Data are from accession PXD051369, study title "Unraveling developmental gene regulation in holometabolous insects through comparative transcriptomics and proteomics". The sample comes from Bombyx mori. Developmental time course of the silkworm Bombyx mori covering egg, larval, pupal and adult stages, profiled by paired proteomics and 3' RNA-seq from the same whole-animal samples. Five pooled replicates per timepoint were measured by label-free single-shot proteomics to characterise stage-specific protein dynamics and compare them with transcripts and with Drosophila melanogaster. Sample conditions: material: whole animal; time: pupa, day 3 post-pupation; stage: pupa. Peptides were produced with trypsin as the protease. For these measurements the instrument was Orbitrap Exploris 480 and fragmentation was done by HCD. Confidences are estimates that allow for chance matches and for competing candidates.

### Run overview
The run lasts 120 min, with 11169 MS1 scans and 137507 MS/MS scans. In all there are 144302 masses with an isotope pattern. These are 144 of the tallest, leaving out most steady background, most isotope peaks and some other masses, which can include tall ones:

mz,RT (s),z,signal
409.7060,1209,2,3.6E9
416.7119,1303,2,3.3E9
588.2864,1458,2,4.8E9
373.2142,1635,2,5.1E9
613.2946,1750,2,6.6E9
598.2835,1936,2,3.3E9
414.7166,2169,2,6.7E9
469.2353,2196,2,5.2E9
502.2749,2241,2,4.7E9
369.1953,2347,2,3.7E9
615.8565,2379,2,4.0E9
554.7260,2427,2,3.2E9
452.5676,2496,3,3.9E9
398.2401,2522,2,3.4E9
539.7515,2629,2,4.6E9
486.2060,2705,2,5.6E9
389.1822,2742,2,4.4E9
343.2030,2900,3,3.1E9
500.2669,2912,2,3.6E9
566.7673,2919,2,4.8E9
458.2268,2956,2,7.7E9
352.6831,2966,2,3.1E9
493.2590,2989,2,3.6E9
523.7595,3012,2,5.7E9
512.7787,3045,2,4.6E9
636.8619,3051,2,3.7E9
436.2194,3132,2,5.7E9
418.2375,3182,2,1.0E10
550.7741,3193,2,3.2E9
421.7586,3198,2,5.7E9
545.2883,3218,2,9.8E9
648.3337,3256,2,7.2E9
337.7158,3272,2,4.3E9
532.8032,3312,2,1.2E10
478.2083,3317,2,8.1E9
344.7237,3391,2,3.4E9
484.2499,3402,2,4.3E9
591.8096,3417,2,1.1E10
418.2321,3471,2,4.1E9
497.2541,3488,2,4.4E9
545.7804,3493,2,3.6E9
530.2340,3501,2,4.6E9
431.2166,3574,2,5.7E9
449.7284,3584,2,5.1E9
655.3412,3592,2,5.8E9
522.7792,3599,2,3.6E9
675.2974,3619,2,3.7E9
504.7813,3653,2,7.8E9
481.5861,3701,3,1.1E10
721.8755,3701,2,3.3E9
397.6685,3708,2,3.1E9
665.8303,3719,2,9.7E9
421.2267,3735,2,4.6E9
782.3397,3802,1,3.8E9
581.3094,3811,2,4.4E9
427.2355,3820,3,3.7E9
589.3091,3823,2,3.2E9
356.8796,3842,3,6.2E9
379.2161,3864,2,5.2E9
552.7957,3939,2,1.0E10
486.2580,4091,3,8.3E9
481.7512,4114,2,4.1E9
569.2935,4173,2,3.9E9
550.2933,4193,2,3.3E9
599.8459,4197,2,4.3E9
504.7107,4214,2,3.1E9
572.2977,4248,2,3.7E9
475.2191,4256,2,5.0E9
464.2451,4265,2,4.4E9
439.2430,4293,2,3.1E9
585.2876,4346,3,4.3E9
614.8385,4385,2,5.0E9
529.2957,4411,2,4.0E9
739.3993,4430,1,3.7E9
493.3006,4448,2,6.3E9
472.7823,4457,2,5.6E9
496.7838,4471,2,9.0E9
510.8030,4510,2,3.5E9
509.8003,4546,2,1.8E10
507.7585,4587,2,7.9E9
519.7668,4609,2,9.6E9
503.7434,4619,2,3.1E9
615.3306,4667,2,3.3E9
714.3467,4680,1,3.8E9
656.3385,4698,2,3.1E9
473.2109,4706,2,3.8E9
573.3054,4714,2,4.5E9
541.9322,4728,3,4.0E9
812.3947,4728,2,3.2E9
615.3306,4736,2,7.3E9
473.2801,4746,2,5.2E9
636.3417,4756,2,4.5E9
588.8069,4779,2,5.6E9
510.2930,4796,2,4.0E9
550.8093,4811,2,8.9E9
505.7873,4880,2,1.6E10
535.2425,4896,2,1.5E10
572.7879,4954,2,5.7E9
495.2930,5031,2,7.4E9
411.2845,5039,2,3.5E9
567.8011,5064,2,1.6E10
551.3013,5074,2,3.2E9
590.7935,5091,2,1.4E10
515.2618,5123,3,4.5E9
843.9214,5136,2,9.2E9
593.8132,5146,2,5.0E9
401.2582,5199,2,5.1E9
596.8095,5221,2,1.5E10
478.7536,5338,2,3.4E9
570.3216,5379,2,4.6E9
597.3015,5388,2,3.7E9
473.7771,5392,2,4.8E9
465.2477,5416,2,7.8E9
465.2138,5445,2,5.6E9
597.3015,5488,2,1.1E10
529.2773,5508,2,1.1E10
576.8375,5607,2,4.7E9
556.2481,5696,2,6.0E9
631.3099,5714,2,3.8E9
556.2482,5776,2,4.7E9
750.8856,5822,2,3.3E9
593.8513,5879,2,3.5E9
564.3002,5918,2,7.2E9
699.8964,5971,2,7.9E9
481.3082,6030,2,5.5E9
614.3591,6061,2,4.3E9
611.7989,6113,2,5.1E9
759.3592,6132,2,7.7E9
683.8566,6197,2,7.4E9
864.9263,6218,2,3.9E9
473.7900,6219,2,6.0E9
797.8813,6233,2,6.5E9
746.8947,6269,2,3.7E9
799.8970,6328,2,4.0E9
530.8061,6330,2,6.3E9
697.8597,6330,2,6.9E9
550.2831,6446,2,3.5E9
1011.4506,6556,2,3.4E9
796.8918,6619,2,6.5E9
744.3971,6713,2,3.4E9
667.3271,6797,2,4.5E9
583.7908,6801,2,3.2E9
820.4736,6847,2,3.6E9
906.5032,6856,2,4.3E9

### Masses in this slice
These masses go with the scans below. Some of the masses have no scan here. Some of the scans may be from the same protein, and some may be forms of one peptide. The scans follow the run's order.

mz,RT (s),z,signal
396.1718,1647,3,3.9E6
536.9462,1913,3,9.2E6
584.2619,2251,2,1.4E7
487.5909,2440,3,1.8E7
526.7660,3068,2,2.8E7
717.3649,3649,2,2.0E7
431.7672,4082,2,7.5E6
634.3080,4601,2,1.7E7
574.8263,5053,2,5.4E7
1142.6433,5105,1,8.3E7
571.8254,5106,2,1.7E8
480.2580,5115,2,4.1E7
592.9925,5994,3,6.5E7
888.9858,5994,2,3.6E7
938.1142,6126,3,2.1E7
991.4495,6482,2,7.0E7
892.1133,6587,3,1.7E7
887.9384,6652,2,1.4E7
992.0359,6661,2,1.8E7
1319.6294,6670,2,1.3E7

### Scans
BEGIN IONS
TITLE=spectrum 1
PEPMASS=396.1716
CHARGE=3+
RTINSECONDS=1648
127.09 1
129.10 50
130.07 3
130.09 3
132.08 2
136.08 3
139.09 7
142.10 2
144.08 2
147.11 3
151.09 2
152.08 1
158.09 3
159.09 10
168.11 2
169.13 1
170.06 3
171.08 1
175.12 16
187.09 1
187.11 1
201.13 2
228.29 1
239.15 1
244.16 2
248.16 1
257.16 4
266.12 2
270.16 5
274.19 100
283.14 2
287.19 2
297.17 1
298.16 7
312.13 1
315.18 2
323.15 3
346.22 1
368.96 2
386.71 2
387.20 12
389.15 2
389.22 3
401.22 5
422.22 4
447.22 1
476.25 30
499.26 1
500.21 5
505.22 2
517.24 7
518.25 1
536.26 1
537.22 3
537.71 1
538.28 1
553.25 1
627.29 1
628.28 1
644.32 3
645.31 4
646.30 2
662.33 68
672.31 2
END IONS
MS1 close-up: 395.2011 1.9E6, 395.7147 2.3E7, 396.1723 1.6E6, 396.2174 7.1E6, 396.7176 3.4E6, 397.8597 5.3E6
Candidate sequences: none found

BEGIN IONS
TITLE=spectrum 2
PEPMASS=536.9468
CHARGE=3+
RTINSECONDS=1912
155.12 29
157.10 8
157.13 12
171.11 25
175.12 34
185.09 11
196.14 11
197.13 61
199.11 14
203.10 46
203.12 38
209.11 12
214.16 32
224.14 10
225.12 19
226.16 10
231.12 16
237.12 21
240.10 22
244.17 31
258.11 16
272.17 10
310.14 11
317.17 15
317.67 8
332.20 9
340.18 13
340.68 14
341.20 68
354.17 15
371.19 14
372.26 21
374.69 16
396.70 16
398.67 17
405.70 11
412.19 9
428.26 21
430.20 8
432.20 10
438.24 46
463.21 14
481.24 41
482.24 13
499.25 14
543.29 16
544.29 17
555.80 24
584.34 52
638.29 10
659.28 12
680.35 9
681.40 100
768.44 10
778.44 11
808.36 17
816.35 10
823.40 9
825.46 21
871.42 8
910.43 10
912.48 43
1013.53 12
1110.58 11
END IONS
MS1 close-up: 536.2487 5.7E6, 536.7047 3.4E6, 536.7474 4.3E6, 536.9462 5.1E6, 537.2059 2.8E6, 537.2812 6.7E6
Candidate sequences: {"QIEQPTSGSPPDKPK": "99%"}
Source protein: phenylalanine 4-monooxygenase (PAH, F2VQ04)
Fragment ions:
157.10: int. SP-CO
171.11: int. PT-CO
185.09: int. SP
199.11: int. PT
214.16: a2+
224.14: b2-H2O+
225.12: b2-NH3+
226.16: y2-H2O+
240.10: int. EQ-H2O
244.17: y2+
258.11: int. EQ
310.14: int. PPD
332.20: y6-H2O++
341.20: y6++
354.17: b3-NH3+
371.19: b3+
372.26: y3+
430.20: int. PTSGS
438.24: int. PPDK
481.24: b4-H2O+
499.25: b4+
555.80: y11++
584.34: y5+
681.40: y6+
768.44: y7+
823.40: b8-H2O+
910.43: b9-H2O+
912.48: y9+
1013.53: y10+
1110.58: y11+

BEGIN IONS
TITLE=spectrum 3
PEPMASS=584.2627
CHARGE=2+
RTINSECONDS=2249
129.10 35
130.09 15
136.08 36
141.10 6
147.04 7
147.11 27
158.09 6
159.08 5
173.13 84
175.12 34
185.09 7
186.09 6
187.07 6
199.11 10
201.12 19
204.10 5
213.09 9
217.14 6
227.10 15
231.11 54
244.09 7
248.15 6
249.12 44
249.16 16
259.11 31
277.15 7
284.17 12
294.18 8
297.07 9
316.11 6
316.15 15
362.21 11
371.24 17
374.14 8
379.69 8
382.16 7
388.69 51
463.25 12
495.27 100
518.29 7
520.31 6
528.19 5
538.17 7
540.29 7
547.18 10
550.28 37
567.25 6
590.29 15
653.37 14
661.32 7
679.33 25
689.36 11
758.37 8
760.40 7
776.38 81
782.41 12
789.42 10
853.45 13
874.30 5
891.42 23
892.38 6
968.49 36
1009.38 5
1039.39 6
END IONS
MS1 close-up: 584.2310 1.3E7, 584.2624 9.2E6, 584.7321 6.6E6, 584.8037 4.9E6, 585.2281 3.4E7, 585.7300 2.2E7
Candidate sequences: {"EFDPESTGGTK": "99%"}
Source protein: phenylalanine 4-monooxygenase (PAH, F2VQ04)
Fragment ions:
129.10: y1-H2O+
130.09: y1-NH3+
147.11: y1+
249.12: a2+
259.11: b2-H2O+
362.21: y4+
374.14: b3-H2O+
379.69: y8-H2O++
388.69: y8++
463.25: y5+
550.28: y6+
661.32: y7-H2O+
679.33: y7+
758.37: y8-H2O+
776.38: y8+
891.42: y9+
Probable second peptide in the scan: SLDAEIQQHK, 2+, precursor 584.80. Ions: b2+ 201.12, y2+ 284.17, b3+ 316.15, y4+ 540.29, y5+ 653.37, y6+ 782.41, y7+ 853.45

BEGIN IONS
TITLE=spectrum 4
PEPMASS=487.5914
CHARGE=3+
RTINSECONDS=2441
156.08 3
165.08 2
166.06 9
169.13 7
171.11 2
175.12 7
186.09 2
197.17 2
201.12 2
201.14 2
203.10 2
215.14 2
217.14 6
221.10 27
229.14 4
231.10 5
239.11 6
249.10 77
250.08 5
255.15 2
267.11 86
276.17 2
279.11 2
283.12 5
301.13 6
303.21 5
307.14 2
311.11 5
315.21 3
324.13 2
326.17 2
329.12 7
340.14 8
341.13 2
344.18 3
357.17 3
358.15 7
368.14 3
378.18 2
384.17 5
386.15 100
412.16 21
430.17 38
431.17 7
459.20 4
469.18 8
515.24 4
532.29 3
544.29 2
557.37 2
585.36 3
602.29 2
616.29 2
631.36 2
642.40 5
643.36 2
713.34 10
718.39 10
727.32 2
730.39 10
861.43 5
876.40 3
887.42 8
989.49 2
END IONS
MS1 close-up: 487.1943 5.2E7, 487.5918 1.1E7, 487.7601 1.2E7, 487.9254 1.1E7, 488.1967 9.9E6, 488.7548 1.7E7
Candidate sequences: {"KLTELYPTHAC(+57.02)K": "90%"}
Source protein: phenylalanine 4-monooxygenase (PAH, F2VQ04)
Fragment ions:
307.14: y2+
357.17: y6++
378.18: y3+
515.24: y4+
557.37: a5+
585.36: b5+
616.29: y5+
713.34: y6+
876.40: y7+
989.49: y8+

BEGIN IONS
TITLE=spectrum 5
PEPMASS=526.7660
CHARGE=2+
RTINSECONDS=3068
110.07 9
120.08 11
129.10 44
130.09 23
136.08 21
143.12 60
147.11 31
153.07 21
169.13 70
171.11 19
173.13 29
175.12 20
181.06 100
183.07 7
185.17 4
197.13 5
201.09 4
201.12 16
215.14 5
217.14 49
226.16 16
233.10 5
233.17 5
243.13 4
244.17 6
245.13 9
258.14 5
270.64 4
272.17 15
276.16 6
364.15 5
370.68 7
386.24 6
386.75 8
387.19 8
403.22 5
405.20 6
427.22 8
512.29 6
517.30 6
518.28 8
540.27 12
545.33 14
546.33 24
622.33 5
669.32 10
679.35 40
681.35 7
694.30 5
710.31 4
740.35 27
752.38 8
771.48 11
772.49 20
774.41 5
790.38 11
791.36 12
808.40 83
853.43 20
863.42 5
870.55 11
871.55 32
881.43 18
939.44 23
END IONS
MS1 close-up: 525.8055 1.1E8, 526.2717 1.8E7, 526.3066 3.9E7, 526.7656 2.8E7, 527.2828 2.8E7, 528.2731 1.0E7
Candidate sequences: {"LMEGGNYIR": "99%"}
Source protein: phenylalanine 4-monooxygenase (PAH, F2VQ04)
Fragment ions:
136.08: imm. Y
175.12: y1+
217.14: a2+
245.13: b2+
622.33: y5+
679.35: y6+
790.38: y7-H2O+
791.36: y7-NH3+
808.40: y7+
939.44: y8+

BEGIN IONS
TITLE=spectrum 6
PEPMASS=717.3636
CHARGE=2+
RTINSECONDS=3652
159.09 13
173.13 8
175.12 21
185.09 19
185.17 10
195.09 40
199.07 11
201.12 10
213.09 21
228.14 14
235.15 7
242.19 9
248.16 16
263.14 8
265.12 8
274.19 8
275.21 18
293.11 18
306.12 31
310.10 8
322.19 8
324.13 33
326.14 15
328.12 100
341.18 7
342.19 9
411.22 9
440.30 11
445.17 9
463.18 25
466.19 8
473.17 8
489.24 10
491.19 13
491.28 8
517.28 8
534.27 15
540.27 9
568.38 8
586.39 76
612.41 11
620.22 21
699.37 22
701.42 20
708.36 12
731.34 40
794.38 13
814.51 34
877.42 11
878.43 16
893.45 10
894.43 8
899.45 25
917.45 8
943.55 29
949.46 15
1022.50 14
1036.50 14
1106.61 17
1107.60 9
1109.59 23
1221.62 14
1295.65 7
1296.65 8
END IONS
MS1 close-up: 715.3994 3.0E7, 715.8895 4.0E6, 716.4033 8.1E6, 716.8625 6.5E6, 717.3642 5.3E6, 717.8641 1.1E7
Candidate sequences: {"HGEPLPYVEYTK selected as M+1": "99%"}
Source protein: phenylalanine 4-monooxygenase (PAH, F2VQ04)
Fragment ions:
195.09: b2+
248.16: y2+
306.12: b3-H2O+
324.13: b3+
411.22: y3+
534.27: b5+
540.27: y4+
699.37: int. PLPYVE
708.36: prec-NH3++
794.38: b7+
893.45: b8+
899.45: y7+
1022.50: b9+
1109.59: y9+
1221.62: y10-NH3+
1295.65: y11+
1296.65: y11+ 13C

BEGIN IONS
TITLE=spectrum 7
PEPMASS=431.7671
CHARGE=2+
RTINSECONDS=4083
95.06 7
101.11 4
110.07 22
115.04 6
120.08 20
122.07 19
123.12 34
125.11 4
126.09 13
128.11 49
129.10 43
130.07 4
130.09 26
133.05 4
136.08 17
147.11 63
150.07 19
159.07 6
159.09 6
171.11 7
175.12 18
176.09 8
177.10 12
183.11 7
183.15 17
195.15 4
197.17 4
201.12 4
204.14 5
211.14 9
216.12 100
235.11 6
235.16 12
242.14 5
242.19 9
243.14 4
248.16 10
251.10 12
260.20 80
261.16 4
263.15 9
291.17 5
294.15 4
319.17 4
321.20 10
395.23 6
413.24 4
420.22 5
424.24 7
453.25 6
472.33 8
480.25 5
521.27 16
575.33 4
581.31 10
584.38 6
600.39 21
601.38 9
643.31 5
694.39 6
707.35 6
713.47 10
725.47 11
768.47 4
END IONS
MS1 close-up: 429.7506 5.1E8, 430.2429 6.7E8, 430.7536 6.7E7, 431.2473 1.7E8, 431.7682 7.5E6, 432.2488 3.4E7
Candidate sequences: {"AYRIALR": "35%"}
Source protein: Spermatogenesis-associated protein 17 (A0A8R2DL88), if the peptide is right
Fragment ions:
136.08: imm. Y
175.12: y1+
235.11: b2+
472.33: y4+
575.33: b5+

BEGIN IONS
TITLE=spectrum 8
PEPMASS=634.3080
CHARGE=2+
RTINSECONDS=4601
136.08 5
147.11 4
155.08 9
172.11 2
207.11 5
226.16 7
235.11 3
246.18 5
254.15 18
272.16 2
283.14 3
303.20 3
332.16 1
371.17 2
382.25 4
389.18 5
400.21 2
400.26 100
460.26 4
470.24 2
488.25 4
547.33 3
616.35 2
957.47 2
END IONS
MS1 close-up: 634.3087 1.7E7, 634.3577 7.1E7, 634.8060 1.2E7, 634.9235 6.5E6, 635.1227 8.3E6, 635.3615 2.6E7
Candidate sequences: {"YFADIAYNYK": "60%"}
Source protein: phenylalanine 4-monooxygenase (PAH, F2VQ04), if the peptide is right
Fragment ions:
136.08: imm. Y
147.11: y1+
283.14: a2+
470.24: y8-H2O++
957.47: y8+

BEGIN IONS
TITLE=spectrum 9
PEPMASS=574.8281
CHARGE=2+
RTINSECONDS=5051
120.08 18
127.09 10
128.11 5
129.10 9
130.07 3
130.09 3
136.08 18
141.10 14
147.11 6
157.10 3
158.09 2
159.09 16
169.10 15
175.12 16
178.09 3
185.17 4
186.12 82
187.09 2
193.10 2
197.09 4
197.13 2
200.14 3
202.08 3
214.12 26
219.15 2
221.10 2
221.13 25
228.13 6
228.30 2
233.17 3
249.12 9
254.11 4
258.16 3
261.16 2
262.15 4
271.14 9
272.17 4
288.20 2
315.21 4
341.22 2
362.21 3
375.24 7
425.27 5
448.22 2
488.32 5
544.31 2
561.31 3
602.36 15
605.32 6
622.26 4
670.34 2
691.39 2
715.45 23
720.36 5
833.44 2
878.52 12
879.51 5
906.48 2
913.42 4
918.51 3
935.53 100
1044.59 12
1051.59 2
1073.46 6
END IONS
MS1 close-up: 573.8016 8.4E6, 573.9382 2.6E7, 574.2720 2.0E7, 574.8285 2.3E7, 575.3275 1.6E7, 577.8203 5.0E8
Candidate sequences: {"NVGYLNIISR": "99%"}
Source protein: phenylalanine 4-monooxygenase (PAH, F2VQ04)
Fragment ions:
129.10: int. VG-CO
136.08: imm. Y
157.10: int. VG
158.09: y1-NH3+
175.12: y1+
186.12: a2+
197.09: b2-NH3+
200.14: int. LN-CO
214.12: b2+
228.13: int. LN
254.11: b3-NH3+
262.15: y2+
271.14: b3+
341.22: int. LNI
375.24: y3+
448.22: int. GYLN
488.32: y4+
602.36: y5+
715.45: y6+
878.52: y7+
918.51: y8-NH3+
935.53: y8+

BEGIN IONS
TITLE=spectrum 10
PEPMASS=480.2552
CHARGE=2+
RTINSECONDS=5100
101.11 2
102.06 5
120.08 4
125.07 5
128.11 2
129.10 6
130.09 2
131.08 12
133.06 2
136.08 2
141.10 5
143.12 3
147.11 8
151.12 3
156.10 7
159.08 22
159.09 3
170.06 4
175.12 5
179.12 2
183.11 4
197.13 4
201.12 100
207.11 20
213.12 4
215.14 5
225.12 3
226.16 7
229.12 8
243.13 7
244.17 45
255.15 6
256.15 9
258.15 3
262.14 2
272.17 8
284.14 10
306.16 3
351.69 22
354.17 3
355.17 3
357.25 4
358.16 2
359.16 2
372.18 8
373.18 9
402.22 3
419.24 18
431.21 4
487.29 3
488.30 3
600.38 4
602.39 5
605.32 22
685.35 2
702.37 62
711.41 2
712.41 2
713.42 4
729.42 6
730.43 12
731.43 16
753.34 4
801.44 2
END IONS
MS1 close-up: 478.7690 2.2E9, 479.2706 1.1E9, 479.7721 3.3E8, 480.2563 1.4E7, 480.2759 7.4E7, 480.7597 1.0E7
Candidate sequences: {"SAVPWFPR": "90%"}
Source protein: phenylalanine 4-monooxygenase (PAH, F2VQ04)
Fragment ions:
120.08: imm. F
131.08: a2+
159.08: b2+
159.09: imm. W
175.12: y1+
255.15: y2-NH3+
258.15: b3+
272.17: y2+
351.69: y5++
402.22: y3-NH3+
419.24: y3+
431.21: int. PWF
605.32: y4+
685.35: y5-NH3+
702.37: y5+
801.44: y6+

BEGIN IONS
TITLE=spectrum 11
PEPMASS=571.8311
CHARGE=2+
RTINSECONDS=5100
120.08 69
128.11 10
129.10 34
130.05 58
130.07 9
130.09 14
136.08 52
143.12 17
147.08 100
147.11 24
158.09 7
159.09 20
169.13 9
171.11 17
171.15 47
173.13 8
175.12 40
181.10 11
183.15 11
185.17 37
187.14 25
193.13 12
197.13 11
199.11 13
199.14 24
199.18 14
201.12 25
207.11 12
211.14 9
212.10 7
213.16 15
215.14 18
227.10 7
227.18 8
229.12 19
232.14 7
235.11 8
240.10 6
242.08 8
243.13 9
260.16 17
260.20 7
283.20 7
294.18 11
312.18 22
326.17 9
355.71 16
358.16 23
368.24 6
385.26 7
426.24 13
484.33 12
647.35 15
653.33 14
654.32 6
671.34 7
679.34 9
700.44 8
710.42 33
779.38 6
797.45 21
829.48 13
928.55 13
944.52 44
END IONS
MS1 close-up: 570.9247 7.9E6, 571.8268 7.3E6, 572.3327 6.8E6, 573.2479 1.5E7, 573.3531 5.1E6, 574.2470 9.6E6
Candidate sequences: {"VVFSPEVPIR": "99%"}
Source protein: Autophagy-related protein 2 (A0A8R2RAW7)
Fragment ions:
120.08: imm. F
158.09: y1-NH3+
171.15: a2+
175.12: y1+
199.14: b2+
326.17: int. PEV
355.71: y6++
385.26: y3+
484.33: y4+
710.42: y6+
797.45: y7+
944.52: y8+

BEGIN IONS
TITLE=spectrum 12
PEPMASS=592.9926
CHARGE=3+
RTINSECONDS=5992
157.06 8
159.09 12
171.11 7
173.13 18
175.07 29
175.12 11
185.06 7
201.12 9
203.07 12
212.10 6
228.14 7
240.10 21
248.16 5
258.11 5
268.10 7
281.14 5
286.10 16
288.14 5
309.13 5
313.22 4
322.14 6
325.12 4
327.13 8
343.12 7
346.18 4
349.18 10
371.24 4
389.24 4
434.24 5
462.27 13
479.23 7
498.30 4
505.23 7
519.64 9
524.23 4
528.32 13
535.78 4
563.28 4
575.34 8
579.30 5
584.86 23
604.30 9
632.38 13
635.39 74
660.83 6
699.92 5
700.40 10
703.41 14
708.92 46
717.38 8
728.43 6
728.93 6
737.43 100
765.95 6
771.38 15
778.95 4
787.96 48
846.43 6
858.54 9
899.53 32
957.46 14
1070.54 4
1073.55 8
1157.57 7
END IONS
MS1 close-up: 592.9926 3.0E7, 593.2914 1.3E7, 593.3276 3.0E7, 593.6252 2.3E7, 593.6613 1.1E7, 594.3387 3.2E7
Candidate sequences: {"DSTGFTLRPVAGLLSSR": "99%"}
Source protein: phenylalanine 4-monooxygenase (PAH, F2VQ04)
Fragment ions:
171.11: int. VA
173.13: int. LS-CO
175.07: a2+
175.12: y1+
185.06: b2-H2O+
201.12: int. LS
203.07: b2+
228.14: int. VAG
286.10: b3-H2O+
343.12: b4-H2O+
349.18: y3+
371.24: int. TLR
462.27: y4+
528.32: y10++
584.86: y11++
632.38: y6+
635.39: y12++
699.92: y13-H2O++
703.41: y7+
708.92: y13++
728.43: y14-H2O++
728.93: y14-NH3++
737.43: y14++
778.95: y15-H2O++
787.96: y15++
899.53: y9+
Probable second peptide in the scan: EQSLYSLWAHEWTK, 3+, precursor 593.29. Ions: y2+ 248.16, b2+ 258.11, y3+ 434.24, y4+ 563.28, y7+ 957.46, y8+ 1070.54, y9+ 1157.57

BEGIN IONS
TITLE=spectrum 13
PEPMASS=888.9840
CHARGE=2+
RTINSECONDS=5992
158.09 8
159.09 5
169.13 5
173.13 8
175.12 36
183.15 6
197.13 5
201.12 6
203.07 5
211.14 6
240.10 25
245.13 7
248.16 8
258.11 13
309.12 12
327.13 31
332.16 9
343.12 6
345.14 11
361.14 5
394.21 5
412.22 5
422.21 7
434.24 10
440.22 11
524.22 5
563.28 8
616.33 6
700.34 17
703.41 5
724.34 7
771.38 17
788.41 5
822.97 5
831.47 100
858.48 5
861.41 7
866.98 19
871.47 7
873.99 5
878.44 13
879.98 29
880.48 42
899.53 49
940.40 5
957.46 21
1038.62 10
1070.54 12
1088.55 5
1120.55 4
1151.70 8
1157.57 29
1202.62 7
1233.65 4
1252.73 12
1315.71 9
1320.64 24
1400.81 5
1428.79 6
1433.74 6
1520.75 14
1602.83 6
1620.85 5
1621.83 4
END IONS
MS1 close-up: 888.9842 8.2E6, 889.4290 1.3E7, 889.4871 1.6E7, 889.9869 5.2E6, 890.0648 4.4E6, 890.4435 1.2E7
Same neutral mass as scan 12, in a different charge state and at about the same time. The peaks in common include that scan's b2+, y1+, y7+ and y9+.
Candidate sequences: {"DSTGFTLRPVAGLLSSR": "99%"}
Source protein: phenylalanine 4-monooxygenase (PAH, F2VQ04)
Fragment ions:
158.09: y1-NH3+
169.13: int. PV-CO
173.13: int. LS-CO
175.12: y1+
197.13: int. PV
201.12: int. LS
203.07: b2+
245.13: y2-NH3+
332.16: y3-NH3+
343.12: b4-H2O+
361.14: b4+
703.41: y7+
831.47: y16++
861.41: b8-NH3+
878.44: b8+
879.98: prec-H2O++
880.48: prec-NH3++
899.53: y9+
1151.70: y11-NH3+
1202.62: b12+
1252.73: y12-NH3+
1315.71: b13+
1428.79: b14+

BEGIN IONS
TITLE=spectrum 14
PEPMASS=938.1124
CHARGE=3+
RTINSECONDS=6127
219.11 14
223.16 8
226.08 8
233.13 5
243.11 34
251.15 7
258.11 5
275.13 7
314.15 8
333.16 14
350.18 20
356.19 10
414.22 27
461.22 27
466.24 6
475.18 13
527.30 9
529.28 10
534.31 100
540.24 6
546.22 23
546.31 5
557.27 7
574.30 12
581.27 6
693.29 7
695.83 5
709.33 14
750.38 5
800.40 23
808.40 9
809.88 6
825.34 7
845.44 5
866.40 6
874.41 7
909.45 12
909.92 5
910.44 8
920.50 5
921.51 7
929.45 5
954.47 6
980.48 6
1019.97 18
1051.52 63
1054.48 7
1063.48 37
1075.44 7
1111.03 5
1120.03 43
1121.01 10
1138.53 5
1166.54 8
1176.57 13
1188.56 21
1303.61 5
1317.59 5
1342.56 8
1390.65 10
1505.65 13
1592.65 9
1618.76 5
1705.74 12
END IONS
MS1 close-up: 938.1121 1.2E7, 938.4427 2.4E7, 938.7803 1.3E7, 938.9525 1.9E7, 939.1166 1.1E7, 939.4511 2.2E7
Candidate sequences: {"FANQILSYGAELDSDHPGFTDPVYR": "99%"}
Source protein: phenylalanine 4-monooxygenase (PAH, F2VQ04)
Fragment ions:
219.11: b2+
243.11: int. NQ
314.15: int. ANQ
333.16: b3+
356.19: int. NQI
461.22: b4+
534.31: y4+
546.31: a5+
557.27: b5-NH3+
574.30: b5+
695.83: y12++
750.38: y6+
809.88: y14++
874.41: y15++
909.92: y16++
954.47: y8+
1019.97: y18++
1051.52: y9+
1054.48: y19-H2O++
1063.48: y19++
1111.03: y20-H2O++
1120.03: y20++
1176.57: y21++
1303.61: y11+
1390.65: y12+
1618.76: y14+

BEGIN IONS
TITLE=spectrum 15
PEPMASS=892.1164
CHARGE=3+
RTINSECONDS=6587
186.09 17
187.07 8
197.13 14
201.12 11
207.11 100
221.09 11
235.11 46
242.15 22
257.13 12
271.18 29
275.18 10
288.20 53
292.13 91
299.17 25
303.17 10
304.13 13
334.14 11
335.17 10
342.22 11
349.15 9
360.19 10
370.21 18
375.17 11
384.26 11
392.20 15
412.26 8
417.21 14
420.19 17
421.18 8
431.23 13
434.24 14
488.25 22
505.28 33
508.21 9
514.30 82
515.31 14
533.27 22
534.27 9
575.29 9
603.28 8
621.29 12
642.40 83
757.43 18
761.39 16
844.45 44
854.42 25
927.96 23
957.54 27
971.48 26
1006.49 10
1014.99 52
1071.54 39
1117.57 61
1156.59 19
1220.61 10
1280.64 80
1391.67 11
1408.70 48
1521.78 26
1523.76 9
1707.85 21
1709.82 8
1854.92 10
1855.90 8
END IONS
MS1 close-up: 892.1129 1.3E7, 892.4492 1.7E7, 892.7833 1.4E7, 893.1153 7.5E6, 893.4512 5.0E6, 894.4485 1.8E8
Candidate sequences: {"AYGAGLLSSFGELQYC(+57.02)LSDKPELR": "99%"}
Source protein: phenylalanine 4-monooxygenase (PAH, F2VQ04)
Fragment ions:
186.09: int. GAG
187.07: int. GE
201.12: int. LS
207.11: a2+
221.09: int. YG
235.11: b2+
242.15: int. LQ
271.18: y2-NH3+
288.20: y2+
292.13: b3+
299.17: int. GAGL
334.14: int. FGE
349.15: int. YGAG
370.21: y6-H2O++
392.20: a5+
420.19: b5+
421.18: int. SFGE
505.28: a6+
514.30: y4+
533.27: b6+
642.40: y5+
757.43: y6+
761.39: y12++
844.45: y7+
854.42: y14++
927.96: y15++
957.54: y8+
971.48: y16++
1014.99: y17++
1071.54: y18++
1117.57: y9+
1156.59: y20++
1220.61: y22++
1280.64: y10+
1391.67: y11-NH3+
1408.70: y11+
1521.78: y12+
1707.85: y14+
1854.92: y15+

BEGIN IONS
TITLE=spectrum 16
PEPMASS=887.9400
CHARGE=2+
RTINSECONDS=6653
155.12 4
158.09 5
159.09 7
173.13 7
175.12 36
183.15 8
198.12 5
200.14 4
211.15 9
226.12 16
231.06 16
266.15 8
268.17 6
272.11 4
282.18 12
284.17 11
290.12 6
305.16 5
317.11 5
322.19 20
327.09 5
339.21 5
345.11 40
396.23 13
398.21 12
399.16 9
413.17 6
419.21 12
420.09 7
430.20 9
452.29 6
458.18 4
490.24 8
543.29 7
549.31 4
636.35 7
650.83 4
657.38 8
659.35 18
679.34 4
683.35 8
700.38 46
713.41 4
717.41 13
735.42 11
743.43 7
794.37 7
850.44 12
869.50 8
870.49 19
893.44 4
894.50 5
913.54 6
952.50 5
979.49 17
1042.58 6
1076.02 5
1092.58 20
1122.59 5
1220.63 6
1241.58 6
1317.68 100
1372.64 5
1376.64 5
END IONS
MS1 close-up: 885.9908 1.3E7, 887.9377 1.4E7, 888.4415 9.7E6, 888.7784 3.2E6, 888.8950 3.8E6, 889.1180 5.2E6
Candidate sequences: {"DDNIPQLEDVSNFLR": "90%"}
Source protein: phenylalanine 4-monooxygenase (PAH, F2VQ04)
Fragment ions:
158.09: y1-NH3+
175.12: y1+
183.15: int. IP-CO
198.12: int. PQ-CO
211.15: int. IP
226.12: int. PQ
231.06: b2+
317.11: a3+
327.09: b3-H2O+
339.21: int. IPQ
345.11: b3+
430.20: a4+
452.29: int. IPQL
458.18: b4+
490.24: y8++
549.31: y4+
636.35: y5+
650.83: y11-NH3++
659.35: y11++
717.41: y6-H2O+
735.42: y6+
850.44: y7+
979.49: y8+
1092.58: y9+
1220.63: y10+
1317.68: y11+

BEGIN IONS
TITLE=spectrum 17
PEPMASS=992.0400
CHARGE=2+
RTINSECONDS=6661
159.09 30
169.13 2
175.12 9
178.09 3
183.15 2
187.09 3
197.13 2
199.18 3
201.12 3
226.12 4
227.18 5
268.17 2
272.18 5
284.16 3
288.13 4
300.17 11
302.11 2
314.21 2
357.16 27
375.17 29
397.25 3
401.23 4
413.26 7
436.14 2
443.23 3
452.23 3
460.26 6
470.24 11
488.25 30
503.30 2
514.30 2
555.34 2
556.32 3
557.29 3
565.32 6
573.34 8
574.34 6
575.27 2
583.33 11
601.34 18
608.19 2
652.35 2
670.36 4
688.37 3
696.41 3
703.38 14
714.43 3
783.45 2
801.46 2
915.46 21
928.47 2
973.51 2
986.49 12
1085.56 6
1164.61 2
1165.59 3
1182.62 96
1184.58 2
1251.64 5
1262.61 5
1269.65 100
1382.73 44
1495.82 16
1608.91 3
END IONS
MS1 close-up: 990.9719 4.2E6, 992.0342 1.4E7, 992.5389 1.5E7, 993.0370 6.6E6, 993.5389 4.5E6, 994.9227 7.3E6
Candidate sequences: {"STWLLISPVAPDEAGSLAR": "90%"}
Source protein: phenylalanine 4-monooxygenase (PAH, F2VQ04)
Fragment ions:
159.09: imm. W
169.13: int. PV-CO
175.12: y1+
197.13: int. PV
199.18: int. LL-CO
201.12: int. IS
227.18: int. LL
268.17: int. PVA
272.18: int. WL-CO
284.16: int. SPV
288.13: int. TW
300.17: int. WL
314.21: int. LIS
357.16: b3-H2O+
375.17: b3+
397.25: int. ISPV
413.26: int. WLL
460.26: a4+
470.24: b4-H2O+
488.25: b4+
503.30: y5+
514.30: int. TWLL
556.32: y6-H2O+
573.34: a5+
574.34: y6+
583.33: b5-H2O+
601.34: b5+
696.41: b6-H2O+
703.38: y7+
783.45: b7-H2O+
915.46: y9+
986.49: y10+
1085.56: y11+
1164.61: y12-H2O+
1165.59: y12-NH3+
1182.62: y12+
1251.64: y13-H2O+
1269.65: y13+
1382.73: y14+
1495.82: y15+
1608.91: y16+

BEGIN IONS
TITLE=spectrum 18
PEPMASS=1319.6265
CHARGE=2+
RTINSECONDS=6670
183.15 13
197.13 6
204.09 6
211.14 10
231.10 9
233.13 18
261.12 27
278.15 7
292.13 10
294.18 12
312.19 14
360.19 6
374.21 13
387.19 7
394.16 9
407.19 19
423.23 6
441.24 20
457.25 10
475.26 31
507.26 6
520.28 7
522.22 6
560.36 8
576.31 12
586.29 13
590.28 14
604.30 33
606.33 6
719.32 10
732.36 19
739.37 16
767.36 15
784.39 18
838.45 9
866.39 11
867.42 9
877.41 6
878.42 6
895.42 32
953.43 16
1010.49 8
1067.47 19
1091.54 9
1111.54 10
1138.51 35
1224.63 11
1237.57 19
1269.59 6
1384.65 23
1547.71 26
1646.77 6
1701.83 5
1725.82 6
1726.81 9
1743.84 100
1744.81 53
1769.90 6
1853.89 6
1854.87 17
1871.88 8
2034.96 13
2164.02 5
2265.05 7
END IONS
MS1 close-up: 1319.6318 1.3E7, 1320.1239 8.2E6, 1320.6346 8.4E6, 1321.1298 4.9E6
Candidate sequences: {"YPITEYQPVYFVANSFEDAQEK": "99%"}
Source protein: phenylalanine 4-monooxygenase (PAH, F2VQ04)
Fragment ions:
183.15: int. PI-CO
197.13: int. PV
211.14: int. PI
231.10: int. TE
233.13: a2+
261.12: b2+
292.13: int. YQ
294.18: int. PIT-H2O
312.19: int. PIT
360.19: int. PVY
374.21: b3+
387.19: y3-NH3+
394.16: int. TEY
441.24: int. PITE
457.25: b4-H2O+
475.26: b4+
507.26: int. PVYF
576.31: a5+
586.29: b5-H2O+
590.28: y5+
604.30: b5+
606.33: int. PVYFV
719.32: y6+
732.36: int. PITEYQ
739.37: a6+
767.36: b6+
866.39: y7+
877.41: b7-H2O+
878.42: b7-H2O+ 13C
895.42: b7+
953.43: y8+
1067.47: y9+
1091.54: b9+
1138.51: y10+
1237.57: y11+
1384.65: y12+
1547.71: y13+
1646.77: y14+
1725.82: y15-H2O+
1726.81: y15-NH3+
1743.84: y15+
1853.89: y16-H2O+
1854.87: y16-NH3+
1871.88: y16+
2034.96: y17+
2164.02: b18+
2265.05: y19+

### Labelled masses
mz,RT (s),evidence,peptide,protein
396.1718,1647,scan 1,unassigned,-
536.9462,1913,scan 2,QIEQPTSGSPPDKPK,PAH
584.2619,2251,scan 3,EFDPESTGGTK,PAH
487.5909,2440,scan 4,KLTELYPTHAC(+57.02)K,PAH
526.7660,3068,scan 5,LMEGGNYIR,PAH
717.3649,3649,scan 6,HGEPLPYVEYTK selected as M+1,PAH
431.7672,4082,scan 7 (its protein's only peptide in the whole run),AYRIALR (only a guess),"Spermatogenesis-associated protein 17 (A0A8R2DL88), if the peptide is right (rests on one peptide)"
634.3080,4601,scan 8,YFADIAYNYK (uncertain),"PAH, if the peptide is right"
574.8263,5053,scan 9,NVGYLNIISR,PAH
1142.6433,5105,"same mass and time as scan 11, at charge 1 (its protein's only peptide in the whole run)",VVFSPEVPIR,Autophagy-related protein 2 (A0A8R2RAW7) (rests on one peptide)
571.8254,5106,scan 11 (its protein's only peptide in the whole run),VVFSPEVPIR,Autophagy-related protein 2 (A0A8R2RAW7) (rests on one peptide)
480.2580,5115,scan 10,SAVPWFPR,PAH
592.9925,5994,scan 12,DSTGFTLRPVAGLLSSR,PAH
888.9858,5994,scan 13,DSTGFTLRPVAGLLSSR,PAH
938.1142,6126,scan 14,FANQILSYGAELDSDHPGFTDPVYR,PAH
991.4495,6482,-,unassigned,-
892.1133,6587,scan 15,AYGAGLLSSFGELQYC(+57.02)LSDKPELR,PAH
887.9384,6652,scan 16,DDNIPQLEDVSNFLR,PAH
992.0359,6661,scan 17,STWLLISPVAPDEAGSLAR,PAH
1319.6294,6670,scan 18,YPITEYQPVYFVANSFEDAQEK,PAH

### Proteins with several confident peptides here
- Scans 2, 3, 4, 5, 6, 9, 10, 12, 13, 14, 15, 16, 17 and 18: 13 peptides of phenylalanine 4-monooxygenase (PAH, F2VQ04). These scans cover residues 7-30, 38-56, 105-114, 121-128, 136-160, 175-186, 198-209, 226-257 and 347-403 of its 456 residues. Scan 8 may belong here too.